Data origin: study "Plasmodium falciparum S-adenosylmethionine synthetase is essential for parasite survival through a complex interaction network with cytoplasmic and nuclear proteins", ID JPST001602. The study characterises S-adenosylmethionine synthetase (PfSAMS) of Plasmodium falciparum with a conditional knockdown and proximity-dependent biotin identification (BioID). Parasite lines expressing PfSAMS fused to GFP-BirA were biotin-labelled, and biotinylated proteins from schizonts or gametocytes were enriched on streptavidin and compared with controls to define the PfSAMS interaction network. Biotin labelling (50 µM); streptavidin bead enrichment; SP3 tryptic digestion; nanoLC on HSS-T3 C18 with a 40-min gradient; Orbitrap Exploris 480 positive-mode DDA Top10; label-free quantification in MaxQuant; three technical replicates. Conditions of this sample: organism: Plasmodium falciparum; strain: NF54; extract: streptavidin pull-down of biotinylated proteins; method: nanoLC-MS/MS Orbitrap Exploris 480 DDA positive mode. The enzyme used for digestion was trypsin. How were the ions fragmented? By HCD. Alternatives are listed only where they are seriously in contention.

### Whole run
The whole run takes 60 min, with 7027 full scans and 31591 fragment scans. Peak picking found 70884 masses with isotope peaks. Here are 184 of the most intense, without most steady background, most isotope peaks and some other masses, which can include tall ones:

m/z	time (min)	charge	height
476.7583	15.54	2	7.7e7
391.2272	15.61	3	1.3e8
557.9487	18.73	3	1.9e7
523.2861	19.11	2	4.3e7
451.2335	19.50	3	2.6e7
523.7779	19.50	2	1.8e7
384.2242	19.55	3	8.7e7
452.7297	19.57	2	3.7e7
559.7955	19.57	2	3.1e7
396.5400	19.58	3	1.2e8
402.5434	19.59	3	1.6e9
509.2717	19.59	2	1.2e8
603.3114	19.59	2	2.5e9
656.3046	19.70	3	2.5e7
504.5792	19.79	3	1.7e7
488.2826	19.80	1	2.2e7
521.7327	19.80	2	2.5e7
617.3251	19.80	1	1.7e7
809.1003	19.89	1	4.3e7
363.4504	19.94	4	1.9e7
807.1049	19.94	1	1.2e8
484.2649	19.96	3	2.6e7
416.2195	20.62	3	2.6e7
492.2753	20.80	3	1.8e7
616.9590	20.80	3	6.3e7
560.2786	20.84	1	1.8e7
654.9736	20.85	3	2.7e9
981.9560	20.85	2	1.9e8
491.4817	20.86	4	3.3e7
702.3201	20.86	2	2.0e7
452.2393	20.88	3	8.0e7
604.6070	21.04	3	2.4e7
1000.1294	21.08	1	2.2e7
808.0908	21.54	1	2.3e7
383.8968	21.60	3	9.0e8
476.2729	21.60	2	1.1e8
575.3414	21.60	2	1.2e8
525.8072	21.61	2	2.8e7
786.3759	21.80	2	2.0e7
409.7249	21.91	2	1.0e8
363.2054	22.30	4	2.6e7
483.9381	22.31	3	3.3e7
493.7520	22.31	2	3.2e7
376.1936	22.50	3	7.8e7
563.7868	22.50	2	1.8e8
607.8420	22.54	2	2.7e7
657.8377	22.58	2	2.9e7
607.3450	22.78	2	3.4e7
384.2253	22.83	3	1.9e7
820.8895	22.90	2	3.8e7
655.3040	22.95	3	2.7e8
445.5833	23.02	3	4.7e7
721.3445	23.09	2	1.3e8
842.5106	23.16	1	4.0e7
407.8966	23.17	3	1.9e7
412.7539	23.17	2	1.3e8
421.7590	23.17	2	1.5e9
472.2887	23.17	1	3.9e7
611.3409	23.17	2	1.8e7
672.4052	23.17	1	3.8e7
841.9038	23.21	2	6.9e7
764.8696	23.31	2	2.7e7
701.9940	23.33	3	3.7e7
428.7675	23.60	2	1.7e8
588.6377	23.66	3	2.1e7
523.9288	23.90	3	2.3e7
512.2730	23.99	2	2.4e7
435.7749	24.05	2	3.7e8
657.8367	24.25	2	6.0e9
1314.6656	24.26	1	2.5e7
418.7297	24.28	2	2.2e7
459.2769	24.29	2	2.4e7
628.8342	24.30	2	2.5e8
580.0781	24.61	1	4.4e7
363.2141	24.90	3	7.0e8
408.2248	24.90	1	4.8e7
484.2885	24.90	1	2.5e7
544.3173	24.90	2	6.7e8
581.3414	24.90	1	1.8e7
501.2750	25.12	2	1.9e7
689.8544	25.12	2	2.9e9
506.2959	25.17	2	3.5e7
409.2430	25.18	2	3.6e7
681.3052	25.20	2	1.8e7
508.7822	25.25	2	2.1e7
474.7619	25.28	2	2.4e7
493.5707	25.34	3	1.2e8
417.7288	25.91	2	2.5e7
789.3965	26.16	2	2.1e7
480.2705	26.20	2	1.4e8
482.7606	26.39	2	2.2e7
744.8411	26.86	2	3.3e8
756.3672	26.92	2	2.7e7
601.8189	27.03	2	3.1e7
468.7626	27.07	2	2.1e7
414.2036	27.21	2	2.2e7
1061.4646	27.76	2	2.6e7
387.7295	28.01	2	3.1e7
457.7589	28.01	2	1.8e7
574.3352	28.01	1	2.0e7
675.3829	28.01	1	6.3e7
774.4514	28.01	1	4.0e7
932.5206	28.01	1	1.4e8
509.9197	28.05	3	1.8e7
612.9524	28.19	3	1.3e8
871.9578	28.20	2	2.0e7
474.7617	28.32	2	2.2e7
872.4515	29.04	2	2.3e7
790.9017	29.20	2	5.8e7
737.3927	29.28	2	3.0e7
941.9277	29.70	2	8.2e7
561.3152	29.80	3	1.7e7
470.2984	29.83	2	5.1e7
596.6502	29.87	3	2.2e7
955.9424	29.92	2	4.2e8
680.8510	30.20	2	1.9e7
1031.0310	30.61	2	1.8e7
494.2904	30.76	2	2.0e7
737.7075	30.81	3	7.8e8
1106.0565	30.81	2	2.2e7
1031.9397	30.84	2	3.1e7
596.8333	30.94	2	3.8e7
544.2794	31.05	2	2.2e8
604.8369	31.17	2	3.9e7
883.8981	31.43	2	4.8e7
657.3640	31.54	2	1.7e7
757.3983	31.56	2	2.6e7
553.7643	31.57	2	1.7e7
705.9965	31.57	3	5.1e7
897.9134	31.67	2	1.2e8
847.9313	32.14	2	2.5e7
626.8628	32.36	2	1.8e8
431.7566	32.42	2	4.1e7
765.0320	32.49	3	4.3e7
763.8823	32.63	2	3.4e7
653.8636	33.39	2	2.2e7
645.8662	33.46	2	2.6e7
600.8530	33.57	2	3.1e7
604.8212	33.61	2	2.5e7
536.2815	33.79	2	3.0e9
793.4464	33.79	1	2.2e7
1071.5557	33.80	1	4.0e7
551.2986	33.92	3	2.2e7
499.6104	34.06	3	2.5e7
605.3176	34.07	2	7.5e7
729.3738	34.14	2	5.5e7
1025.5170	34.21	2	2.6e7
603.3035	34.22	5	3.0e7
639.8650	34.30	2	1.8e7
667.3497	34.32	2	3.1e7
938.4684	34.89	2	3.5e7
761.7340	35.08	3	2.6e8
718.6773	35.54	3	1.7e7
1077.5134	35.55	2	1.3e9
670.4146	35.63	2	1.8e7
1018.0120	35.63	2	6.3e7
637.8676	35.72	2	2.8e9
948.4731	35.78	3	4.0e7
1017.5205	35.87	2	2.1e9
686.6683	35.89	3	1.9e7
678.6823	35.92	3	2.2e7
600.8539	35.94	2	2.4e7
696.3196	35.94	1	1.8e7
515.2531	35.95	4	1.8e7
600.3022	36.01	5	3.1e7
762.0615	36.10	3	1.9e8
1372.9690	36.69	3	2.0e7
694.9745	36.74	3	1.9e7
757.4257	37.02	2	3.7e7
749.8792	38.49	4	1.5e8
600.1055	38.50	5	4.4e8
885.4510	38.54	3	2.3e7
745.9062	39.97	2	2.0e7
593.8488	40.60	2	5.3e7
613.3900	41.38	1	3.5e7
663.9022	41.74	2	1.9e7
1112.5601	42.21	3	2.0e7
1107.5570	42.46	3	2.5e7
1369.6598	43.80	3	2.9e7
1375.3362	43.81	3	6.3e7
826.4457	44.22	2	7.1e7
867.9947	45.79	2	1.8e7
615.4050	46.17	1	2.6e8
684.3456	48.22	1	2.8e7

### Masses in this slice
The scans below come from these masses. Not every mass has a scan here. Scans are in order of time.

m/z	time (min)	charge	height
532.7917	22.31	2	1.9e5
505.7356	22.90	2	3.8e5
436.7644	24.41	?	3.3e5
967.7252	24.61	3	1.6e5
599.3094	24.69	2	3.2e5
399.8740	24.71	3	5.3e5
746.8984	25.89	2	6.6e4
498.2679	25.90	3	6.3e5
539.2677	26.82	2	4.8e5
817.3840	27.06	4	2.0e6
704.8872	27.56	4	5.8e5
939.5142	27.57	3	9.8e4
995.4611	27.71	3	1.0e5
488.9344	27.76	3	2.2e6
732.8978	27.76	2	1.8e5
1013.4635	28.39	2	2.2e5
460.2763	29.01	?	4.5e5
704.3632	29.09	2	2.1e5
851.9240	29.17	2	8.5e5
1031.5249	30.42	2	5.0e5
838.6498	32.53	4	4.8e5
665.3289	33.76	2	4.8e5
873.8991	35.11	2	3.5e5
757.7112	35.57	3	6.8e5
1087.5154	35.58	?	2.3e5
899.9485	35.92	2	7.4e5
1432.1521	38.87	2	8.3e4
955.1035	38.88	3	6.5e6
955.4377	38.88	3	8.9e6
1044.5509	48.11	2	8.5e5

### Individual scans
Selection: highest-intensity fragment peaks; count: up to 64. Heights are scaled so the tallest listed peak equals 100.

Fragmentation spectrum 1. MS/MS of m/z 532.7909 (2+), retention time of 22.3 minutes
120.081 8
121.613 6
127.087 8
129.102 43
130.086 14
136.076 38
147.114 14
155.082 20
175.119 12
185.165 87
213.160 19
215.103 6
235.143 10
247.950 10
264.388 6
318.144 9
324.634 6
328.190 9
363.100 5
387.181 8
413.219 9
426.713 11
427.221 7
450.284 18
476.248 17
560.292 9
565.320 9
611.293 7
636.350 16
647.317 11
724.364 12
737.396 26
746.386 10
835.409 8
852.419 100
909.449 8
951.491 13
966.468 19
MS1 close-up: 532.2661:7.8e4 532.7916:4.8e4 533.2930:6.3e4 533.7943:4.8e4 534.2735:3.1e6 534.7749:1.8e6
Top candidate: LVDTADKFR (confident, 99%)
Interpreted peaks:
y1	175.12
y3	450.28
y5	636.35
y6	737.40
y7	852.42
y7^2+	426.71
y8	951.49
y8^2+	476.25
b2	213.16
b3	328.19
a2	185.17
int. VD	215.10
F immonium	120.08

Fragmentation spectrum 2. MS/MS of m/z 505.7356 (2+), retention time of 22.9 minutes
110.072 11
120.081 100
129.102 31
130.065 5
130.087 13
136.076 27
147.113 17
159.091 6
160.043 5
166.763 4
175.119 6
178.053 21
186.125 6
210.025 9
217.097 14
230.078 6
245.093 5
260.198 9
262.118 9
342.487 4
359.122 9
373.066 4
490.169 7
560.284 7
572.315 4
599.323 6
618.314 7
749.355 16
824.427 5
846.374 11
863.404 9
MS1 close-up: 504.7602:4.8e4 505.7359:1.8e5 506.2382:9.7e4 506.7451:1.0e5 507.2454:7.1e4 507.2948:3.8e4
Top candidate: FNMNDEIK (confident, 99%)
Interpreted peaks:
y1	147.11
y2	260.20
y5	618.31
y6	749.36
y7	863.40
b2	262.12
y1-H2O	129.10
y1-NH3	130.09
y7-NH3	846.37
b2-NH3	245.09
b4-NH3	490.17
int. ND	230.08
int. NDE	359.12
F immonium	120.08

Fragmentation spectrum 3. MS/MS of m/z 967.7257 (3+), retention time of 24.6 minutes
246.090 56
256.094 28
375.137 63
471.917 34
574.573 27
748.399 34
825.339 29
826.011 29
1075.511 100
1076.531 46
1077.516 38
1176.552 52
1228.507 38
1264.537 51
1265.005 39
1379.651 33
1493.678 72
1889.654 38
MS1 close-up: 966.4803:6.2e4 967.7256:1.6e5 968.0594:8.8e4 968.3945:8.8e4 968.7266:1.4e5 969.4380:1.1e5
Top candidate: MNEADSADSDDEKDSDTPDDELMISR (possible, 60%)
Interpreted peaks:
y6	748.40
y9	1075.51
y10	1176.55
y22^2+	1228.51
b2	246.09
b3	375.14

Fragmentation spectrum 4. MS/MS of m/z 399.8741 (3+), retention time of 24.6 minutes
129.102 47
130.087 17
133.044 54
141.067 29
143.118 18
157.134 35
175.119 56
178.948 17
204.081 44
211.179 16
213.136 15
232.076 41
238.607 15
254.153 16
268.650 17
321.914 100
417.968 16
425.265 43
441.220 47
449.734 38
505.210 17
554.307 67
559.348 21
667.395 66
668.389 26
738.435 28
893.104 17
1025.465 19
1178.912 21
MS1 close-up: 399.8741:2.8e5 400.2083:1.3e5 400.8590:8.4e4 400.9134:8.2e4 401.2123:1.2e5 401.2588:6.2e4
Top candidate: EGIC[Carbamidomethyl]ALEHIR (confident, 99%)
Interpreted peaks:
y1	175.12
y3	425.27
y3^2+	213.14
y4	554.31
y5	667.40
y6	738.44
y7^2+	449.73
y4-H2O^2+	268.65
y7-NH3^2+	441.22
C(cam) immonium	133.04

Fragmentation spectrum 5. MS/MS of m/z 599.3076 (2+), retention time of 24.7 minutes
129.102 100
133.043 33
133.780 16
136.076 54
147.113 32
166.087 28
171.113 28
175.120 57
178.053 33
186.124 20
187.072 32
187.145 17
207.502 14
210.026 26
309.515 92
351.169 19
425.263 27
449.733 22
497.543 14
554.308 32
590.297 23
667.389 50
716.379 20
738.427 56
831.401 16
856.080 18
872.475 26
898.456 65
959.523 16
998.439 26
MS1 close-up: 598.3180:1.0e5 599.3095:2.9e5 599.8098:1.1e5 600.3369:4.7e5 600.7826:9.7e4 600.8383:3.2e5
The same neutral mass as scan 4, in a different charge state and at about the same time. Shared peaks include scan 4's y1, y3, y4, y5, y6 and y7^2+.
Top candidate: EGIC[Carbamidomethyl]ALEHIR (confident, 99%)
Interpreted peaks:
y1	175.12
y3	425.26
y4	554.31
y5	667.39
y6	738.43
y7	898.46
y7^2+	449.73
b2	187.07
prec-H2O^2+	590.30
C(cam) immonium	133.04

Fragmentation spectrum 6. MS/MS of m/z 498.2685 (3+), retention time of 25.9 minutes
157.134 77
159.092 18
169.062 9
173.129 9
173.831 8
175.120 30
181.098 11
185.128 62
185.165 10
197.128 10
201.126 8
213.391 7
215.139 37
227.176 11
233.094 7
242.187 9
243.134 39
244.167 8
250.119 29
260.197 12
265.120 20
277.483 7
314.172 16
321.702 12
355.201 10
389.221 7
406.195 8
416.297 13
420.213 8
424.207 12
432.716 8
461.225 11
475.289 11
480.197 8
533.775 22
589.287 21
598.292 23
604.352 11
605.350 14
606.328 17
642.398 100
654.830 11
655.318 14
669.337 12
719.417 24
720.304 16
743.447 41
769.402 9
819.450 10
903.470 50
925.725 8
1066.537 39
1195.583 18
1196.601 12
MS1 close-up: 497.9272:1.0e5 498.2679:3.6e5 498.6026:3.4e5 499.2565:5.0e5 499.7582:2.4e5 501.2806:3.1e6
Top candidate: LAIEYC[Carbamidomethyl]TPEIKR (confident, 99%)
Interpreted peaks:
y1	175.12
y3	416.30
y5	642.40
y5^2+	321.70
y6	743.45
y7	903.47
y8	1066.54
y8^2+	533.78
y9	1195.58
y9^2+	598.29
y10^2+	654.83
b2	185.13
y9-H2O^2+	589.29
a2	157.13
int. IE-CO	215.14
int. IK	242.19
int. IE	243.13
int. AIE	314.17
int. IEY	406.20

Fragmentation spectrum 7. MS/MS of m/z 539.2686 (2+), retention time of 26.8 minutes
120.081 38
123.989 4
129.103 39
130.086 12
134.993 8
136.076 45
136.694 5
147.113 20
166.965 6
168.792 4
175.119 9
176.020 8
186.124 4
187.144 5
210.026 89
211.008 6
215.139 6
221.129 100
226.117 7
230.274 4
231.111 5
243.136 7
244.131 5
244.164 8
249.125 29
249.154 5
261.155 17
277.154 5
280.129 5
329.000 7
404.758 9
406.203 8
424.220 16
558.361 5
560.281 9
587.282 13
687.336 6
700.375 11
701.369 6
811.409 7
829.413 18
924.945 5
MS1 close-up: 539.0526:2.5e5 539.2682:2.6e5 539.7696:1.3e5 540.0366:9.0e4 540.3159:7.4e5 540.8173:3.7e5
Top candidate: TFELYYNK (confident, 99%)
Interpreted peaks:
y1	147.11
y2	261.16
y3	424.22
y4	587.28
y5	700.38
y6	829.41
b2	249.13
y1-H2O	129.10
y1-NH3	130.09
y2-NH3	244.13
y6-H2O	811.41
y6-H2O^2+	406.20
b2-H2O	231.11
a2	221.13
int. EL-CO	215.14
int. EL	243.14
int. LY	277.15
F immonium	120.08
Y immonium	136.08

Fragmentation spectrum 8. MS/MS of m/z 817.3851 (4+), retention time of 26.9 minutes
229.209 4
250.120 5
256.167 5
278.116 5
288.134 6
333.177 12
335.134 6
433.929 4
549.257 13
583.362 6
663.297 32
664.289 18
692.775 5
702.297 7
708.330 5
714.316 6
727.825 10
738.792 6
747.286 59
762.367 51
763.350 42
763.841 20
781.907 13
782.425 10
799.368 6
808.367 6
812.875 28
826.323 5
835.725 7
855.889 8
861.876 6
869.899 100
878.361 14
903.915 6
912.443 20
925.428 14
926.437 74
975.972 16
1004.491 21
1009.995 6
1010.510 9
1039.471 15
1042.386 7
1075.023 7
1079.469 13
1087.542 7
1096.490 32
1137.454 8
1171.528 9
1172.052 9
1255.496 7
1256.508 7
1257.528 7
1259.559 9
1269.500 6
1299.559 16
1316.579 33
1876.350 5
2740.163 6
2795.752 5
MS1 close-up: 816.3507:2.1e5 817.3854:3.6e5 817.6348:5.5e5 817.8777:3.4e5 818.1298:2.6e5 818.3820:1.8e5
Top candidate: KVQNLC[Carbamidomethyl]GDDTADHAVNIVGYGNYVNSEGEK (confident, 99%)
Interpreted peaks:
y3	333.18
y5	549.26
y6	663.30
y7	762.37
y8	925.43
y9	1039.47
y10	1096.49
y11	1259.56
y12	1316.58
y13^2+	708.33
b5	583.36
b13^2+	727.83
b14^2+	763.35
b15^2+	812.88
b16^2+	869.90
b17^2+	926.44
b18^2+	975.97
b19^2+	1004.49
b23^3+	835.73
y10-NH3	1079.47
b12-H2O	1299.56
int. NY-CO	250.12
int. NY	278.12
int. YGN	335.13

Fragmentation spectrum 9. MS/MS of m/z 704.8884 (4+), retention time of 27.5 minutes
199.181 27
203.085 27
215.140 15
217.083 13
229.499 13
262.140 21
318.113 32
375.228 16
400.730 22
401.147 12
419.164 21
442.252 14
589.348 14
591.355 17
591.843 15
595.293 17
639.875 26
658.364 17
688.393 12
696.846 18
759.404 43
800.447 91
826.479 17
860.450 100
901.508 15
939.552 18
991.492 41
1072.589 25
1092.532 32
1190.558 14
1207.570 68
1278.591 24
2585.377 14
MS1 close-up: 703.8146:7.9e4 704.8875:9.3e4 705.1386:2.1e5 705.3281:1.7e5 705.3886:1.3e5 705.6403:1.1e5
Top candidate: LLDKINEIKNPPPANSGNTPNTLLDK (probable, 90%)
Interpreted peaks:
y2	262.14
y3	375.23
y5	589.35
y7	800.45
y7^2+	400.73
y8	901.51
b7	826.48
b8	939.55
b10^2+	591.36
b11^2+	639.88
b12^2+	688.39
y8-H2O^2+	442.25
a2	199.18
Probable co-eluting peptide: MADTMTENDLLR (2+), giving b2 203.09, b3 318.11, y6 759.40, y7 860.45, y8 991.49, y9 1092.53, y10 1207.57

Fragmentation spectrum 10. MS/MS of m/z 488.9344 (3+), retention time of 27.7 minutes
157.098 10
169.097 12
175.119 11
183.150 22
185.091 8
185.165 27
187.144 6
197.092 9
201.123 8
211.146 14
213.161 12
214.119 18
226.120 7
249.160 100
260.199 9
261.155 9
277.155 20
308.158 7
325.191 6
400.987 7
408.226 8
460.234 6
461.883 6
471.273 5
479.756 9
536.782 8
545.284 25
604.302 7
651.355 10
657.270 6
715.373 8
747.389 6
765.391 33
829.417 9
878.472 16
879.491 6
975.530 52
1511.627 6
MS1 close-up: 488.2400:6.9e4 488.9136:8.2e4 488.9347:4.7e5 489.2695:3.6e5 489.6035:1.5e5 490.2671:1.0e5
Top candidate: YLVNPLNDKFNK (confident, 99%)
Interpreted peaks:
y2	261.16
y3	408.23
y5	651.36
y6	765.39
y7	878.47
y8	975.53
y9^2+	545.28
b2	277.16
y6-H2O	747.39
y8-NH3^2+	479.76
y9-NH3^2+	536.78
a2	249.16
int. PL-CO	183.15
int. LV-CO	185.17
int. PL	211.15
int. LV	213.16
int. VN	214.12
int. PLNDKF	715.37

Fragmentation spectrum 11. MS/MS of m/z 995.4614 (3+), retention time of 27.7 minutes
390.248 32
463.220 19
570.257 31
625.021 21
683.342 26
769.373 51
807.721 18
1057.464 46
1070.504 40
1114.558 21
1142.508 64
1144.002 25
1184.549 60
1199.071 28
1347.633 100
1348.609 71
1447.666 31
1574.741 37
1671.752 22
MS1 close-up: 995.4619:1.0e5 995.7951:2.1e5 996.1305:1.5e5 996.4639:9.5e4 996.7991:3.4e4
Top candidate: VSDGTQIGLYEC[Carbamidomethyl]SGAVYNSDVTYDSKR (probable, 90%)
Interpreted peaks:
y3	390.25
y6	769.37
y9	1070.50
y10	1184.55
y11	1347.63
y14	1574.74
y18^2+	1057.46
y20^2+	1142.51
y21^2+	1199.07
b6-H2O	570.26
b7-H2O	683.34
int. GLYE	463.22

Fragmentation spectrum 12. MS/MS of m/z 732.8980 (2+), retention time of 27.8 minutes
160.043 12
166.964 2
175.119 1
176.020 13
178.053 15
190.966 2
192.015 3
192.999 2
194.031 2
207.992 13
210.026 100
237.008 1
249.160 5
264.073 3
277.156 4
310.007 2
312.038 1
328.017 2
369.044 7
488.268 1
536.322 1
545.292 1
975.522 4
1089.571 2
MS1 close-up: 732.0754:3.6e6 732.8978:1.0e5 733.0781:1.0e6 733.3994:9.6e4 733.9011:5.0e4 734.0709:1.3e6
The same neutral mass as scan 10, in a different charge state and at about the same time. Recurring here: scan 10's b2, y8 and y9^2+.
Top candidate: YLVNPLNDKFNK (probable, 90%)
Interpreted peaks:
y4	536.32
y8	975.52
y8^2+	488.27
y9	1089.57
y9^2+	545.29
b2	277.16
a2	249.16

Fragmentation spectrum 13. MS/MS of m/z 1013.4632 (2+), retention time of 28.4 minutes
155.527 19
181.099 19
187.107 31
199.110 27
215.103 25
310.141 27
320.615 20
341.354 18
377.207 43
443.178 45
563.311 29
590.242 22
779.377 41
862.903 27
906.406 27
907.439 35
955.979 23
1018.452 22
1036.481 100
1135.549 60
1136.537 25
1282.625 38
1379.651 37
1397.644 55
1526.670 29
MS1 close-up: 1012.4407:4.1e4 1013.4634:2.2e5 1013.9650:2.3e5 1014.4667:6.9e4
Top candidate: DVSPTEDFVEQTDSVTEK (confident, 99%)
Interpreted peaks:
y3	377.21
y5	563.31
y7	779.38
y8	907.44
y9	1036.48
y10	1135.55
y11	1282.63
y12	1397.64
y13	1526.67
y15^2+	862.90
y16^2+	906.41
b2	215.10
y9-H2O	1018.45
y12-H2O	1379.65
a2	187.11
int. PT-H2O	181.10
int. PT	199.11
int. PTED	443.18

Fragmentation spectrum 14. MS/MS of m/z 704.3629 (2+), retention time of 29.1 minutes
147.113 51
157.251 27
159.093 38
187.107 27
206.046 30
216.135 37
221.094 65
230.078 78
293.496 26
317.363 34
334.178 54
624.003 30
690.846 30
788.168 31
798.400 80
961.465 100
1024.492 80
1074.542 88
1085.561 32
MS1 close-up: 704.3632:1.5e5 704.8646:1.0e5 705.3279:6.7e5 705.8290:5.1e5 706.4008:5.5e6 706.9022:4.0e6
Top candidate: YGILYNSSYISK (probable, 90%)
Interpreted peaks:
y1	147.11
y7	798.40
y8	961.47
y9	1074.54
b2	221.09
b3	334.18
y2-H2O	216.14

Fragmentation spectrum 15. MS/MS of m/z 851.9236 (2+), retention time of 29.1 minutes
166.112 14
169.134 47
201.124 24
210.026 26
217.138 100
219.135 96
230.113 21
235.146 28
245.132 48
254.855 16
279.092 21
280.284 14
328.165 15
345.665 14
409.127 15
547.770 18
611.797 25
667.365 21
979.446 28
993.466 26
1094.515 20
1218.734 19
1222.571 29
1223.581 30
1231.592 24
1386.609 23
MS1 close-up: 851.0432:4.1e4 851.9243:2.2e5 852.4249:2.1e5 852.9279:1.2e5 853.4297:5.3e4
Top candidate: IMYDNKVETQYVTV (probable, 90%)
Interpreted peaks:
y2	219.14
b2	245.13
b8	993.47
b9	1094.52
b9^2+	547.77
b10	1222.57
b10^2+	611.80
y2-H2O	201.12
a2	217.14
int. TQ	230.11
b10 isotope	1223.58

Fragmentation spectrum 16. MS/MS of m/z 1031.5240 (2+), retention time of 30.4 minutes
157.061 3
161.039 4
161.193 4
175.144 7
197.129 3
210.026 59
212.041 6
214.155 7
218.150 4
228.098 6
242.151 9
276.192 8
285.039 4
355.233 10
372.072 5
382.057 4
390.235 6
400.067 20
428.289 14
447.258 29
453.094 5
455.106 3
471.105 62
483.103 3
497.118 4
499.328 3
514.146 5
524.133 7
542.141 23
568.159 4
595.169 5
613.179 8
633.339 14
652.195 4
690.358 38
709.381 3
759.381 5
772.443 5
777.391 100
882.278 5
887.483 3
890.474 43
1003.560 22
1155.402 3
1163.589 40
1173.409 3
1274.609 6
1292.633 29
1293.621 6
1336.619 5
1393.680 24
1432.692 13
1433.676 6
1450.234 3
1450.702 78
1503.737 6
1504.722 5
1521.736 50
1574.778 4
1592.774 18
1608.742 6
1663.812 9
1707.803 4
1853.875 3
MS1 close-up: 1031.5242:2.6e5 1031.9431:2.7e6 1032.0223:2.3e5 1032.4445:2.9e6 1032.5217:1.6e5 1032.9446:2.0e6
Top candidate: QLIVSNASC[Carbamidomethyl]TTN[Deamidated]C[Carbamidomethyl]LAPLAK (likely, 65%)
Interpreted peaks:
y2	218.15
y4	428.29
y5	499.33
y7	772.44
y8	887.48
y12	1336.62
y15	1608.74
y16	1707.80
b2	242.15
b3	355.23
b7-NH3	709.38
a2	214.16

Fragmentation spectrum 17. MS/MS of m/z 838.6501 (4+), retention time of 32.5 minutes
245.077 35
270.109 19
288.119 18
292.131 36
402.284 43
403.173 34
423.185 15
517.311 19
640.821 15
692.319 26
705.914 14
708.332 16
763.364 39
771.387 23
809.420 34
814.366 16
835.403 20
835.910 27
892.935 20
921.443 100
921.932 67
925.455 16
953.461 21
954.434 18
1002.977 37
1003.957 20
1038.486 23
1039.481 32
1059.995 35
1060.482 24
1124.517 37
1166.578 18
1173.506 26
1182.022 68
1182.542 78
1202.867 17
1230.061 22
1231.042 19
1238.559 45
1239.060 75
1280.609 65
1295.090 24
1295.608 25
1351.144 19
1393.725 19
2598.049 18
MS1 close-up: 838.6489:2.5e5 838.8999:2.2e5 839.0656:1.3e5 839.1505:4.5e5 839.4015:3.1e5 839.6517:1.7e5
Top candidate: ALASEYQILDENYGDEFINKNDYEDVKR (confident, 99%)
Interpreted peaks:
y3	402.28
y4	517.31
y6	809.42
y8	1038.49
y9	1166.58
y10	1280.61
y10^2+	640.82
y11	1393.73
y13^2+	835.40
y14^2+	892.94
y15^2+	921.44
y16^2+	1002.98
y17^2+	1060.00
y18^2+	1124.52
y19^2+	1182.02
y20^2+	1238.56
y21^2+	1295.09
b7	763.36
y19-NH3^2+	1173.51
y20-NH3^2+	1230.06
int. DE	245.08
int. ASE-H2O	270.11
int. ASE	288.12
int. YQ	292.13
y13^2+ isotope	835.91
y20^2+ isotope	1239.06

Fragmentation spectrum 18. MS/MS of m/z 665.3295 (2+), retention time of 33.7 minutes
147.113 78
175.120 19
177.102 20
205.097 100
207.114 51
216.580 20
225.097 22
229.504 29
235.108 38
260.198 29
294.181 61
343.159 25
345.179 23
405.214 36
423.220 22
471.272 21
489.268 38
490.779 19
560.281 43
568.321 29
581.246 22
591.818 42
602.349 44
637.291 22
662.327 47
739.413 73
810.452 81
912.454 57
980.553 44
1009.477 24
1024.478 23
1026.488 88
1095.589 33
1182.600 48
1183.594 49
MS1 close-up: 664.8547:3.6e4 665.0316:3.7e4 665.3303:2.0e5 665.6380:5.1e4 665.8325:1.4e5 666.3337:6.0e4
Top candidate: FGVNGDAFVEFK (confident, 99%)
Interpreted peaks:
y1	147.11
y2	294.18
y3	423.22
y8	912.45
y9	1026.49
b2	205.10
y3-H2O	405.21
a2	177.10

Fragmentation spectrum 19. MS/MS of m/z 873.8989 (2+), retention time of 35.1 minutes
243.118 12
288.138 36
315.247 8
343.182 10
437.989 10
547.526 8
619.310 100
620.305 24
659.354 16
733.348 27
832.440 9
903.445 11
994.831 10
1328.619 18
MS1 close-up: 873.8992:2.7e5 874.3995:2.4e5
Top candidate: GVMMFDYAVNPPDYK (probable, 90%)
Interpreted peaks:
y5	619.31
y6	733.35
y8	903.45
y11	1328.62
b3	288.14

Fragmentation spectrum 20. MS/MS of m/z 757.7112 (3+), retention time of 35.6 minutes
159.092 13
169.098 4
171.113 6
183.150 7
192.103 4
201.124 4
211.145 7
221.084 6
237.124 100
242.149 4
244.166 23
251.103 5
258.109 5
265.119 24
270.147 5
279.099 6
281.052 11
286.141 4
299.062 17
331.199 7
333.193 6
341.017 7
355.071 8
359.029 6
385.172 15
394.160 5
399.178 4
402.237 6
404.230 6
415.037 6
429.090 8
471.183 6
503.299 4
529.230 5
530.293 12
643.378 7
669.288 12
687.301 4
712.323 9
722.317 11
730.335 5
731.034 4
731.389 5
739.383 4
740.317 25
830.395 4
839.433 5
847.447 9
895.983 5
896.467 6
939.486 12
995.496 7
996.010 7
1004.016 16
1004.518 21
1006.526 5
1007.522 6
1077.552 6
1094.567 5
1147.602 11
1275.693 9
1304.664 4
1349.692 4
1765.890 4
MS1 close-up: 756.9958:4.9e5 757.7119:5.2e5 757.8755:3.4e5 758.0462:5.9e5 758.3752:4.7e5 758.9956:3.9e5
Top candidate: TYESLESWKDEFLIQASPK (confident, 99%)
Interpreted peaks:
y2	244.17
y3	331.20
y4	402.24
y5	530.29
y6	643.38
y10	1147.60
y11	1275.69
y12^2+	731.39
y14^2+	839.43
y15^2+	895.98
y16^2+	939.49
y17^2+	1004.02
b2	265.12
b3	394.16
y17-NH3^2+	995.50
a2	237.12
int. SL	201.12
int. IQ	242.15
W immonium	159.09
y17^2+ isotope	1004.52

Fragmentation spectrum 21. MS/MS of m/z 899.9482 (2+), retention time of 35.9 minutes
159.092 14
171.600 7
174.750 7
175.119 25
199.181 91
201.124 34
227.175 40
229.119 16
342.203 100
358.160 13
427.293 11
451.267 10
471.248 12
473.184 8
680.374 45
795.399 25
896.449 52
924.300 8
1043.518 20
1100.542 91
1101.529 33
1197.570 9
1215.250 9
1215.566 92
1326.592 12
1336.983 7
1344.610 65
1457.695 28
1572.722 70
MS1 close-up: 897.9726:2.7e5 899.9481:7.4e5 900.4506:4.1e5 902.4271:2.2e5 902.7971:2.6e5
Top candidate: LIDLEDGFTDTQYIR (confident, 99%)
Interpreted peaks:
y1	175.12
y3	451.27
y5	680.37
y6	795.40
y7	896.45
y8	1043.52
y9	1100.54
y10	1215.57
y11	1344.61
y12	1457.70
y13	1572.72
b2	227.18
b3	342.20
y11-H2O	1326.59
a2	199.18
int. ID-CO	201.12
int. ID	229.12
int. DLE	358.16
int. IDLE	471.25

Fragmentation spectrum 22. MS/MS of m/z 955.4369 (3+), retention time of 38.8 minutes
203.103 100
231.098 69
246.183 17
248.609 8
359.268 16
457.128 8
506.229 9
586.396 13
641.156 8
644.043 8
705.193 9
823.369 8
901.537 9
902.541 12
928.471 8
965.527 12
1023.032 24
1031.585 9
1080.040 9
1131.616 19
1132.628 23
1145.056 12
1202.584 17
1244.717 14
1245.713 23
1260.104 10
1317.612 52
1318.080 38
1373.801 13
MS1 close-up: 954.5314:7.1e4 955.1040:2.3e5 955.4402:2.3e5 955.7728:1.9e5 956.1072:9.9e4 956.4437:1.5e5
Top candidate: TEDDDEDDYTEYKLTESIDN[Deamidated]ILVK (unlikely, 30%)
Interpreted peaks:
y2	246.18
y3	359.27
y8	902.54
y9	1031.59
y10	1132.63
y11	1245.71
y12	1373.80
y16^2+	965.53
y17^2+	1023.03
y19^2+	1145.06
y20^2+	1202.58
y21^2+	1260.10
y22^2+	1317.61
b2	231.10
a2	203.10

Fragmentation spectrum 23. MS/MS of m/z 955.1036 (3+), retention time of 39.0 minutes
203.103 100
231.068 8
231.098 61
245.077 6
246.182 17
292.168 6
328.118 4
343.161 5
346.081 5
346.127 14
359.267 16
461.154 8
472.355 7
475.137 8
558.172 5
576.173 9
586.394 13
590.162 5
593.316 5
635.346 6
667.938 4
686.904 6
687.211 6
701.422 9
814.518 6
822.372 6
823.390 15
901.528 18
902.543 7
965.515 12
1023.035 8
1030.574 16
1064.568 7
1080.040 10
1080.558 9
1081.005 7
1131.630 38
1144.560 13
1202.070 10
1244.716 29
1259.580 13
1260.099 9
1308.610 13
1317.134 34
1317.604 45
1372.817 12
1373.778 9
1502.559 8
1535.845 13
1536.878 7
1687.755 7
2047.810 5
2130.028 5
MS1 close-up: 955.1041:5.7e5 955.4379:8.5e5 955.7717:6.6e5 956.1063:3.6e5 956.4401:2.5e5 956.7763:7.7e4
Top candidate: TEDDDEDDYTEYKLTESIDNILVK (confident, 99%)
Interpreted peaks:
y2	246.18
y3	359.27
y4	472.36
y5	586.39
y6	701.42
y7	814.52
y8	901.53
y9	1030.57
y10	1131.63
y11	1244.72
y12	1372.82
y12^2+	686.90
y13	1535.85
y18^2+	1080.04
y19^2+	1144.56
y20^2+	1202.07
y21^2+	1259.58
b2	231.10
b3	346.13
b4	461.15
b5	576.17
y22-NH3^2+	1308.61
b3-H2O	328.12
b5-H2O	558.17
b6-H2O	687.21
a2	203.10
int. ED	245.08
int. YK	292.17
int. IDN	343.16

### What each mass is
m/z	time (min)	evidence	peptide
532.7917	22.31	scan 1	LVDTADKFR
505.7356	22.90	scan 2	FNMNDEIK
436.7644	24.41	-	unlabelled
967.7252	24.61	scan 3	MNEADSADSDDEKDSDTPDDELMISR (uncertain)
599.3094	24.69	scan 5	EGIC[Carbamidomethyl]ALEHIR
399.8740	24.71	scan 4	EGIC[Carbamidomethyl]ALEHIR
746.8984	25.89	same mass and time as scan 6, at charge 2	LAIEYC[Carbamidomethyl]TPEIKR
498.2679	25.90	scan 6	LAIEYC[Carbamidomethyl]TPEIKR
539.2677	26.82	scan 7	TFELYYNK
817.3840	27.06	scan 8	KVQNLC[Carbamidomethyl]GDDTADHAVNIVGYGNYVNSEGEK
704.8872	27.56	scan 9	LLDKINEIKNPPPANSGNTPNTLLDK
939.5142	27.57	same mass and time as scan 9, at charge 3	LLDKINEIKNPPPANSGNTPNTLLDK
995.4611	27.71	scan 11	VSDGTQIGLYEC[Carbamidomethyl]SGAVYNSDVTYDSKR
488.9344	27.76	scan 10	YLVNPLNDKFNK
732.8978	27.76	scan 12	YLVNPLNDKFNK
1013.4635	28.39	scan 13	DVSPTEDFVEQTDSVTEK
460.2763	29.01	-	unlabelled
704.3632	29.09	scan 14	YGILYNSSYISK
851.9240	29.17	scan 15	IMYDNKVETQYVTV
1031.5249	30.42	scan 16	QLIVSNASC[Carbamidomethyl]TTN[Deamidated]C[Carbamidomethyl]LAPLAK (uncertain)
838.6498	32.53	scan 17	ALASEYQILDENYGDEFINKNDYEDVKR
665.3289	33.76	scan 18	FGVNGDAFVEFK
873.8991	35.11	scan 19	GVMMFDYAVNPPDYK
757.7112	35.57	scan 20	TYESLESWKDEFLIQASPK
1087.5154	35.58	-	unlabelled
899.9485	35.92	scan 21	LIDLEDGFTDTQYIR
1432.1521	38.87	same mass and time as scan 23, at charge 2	TEDDDEDDYTEYKLTESIDNILVK
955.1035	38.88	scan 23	TEDDDEDDYTEYKLTESIDNILVK
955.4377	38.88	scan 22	TEDDDEDDYTEYKLTESIDN[Deamidated]ILVK (only a guess)
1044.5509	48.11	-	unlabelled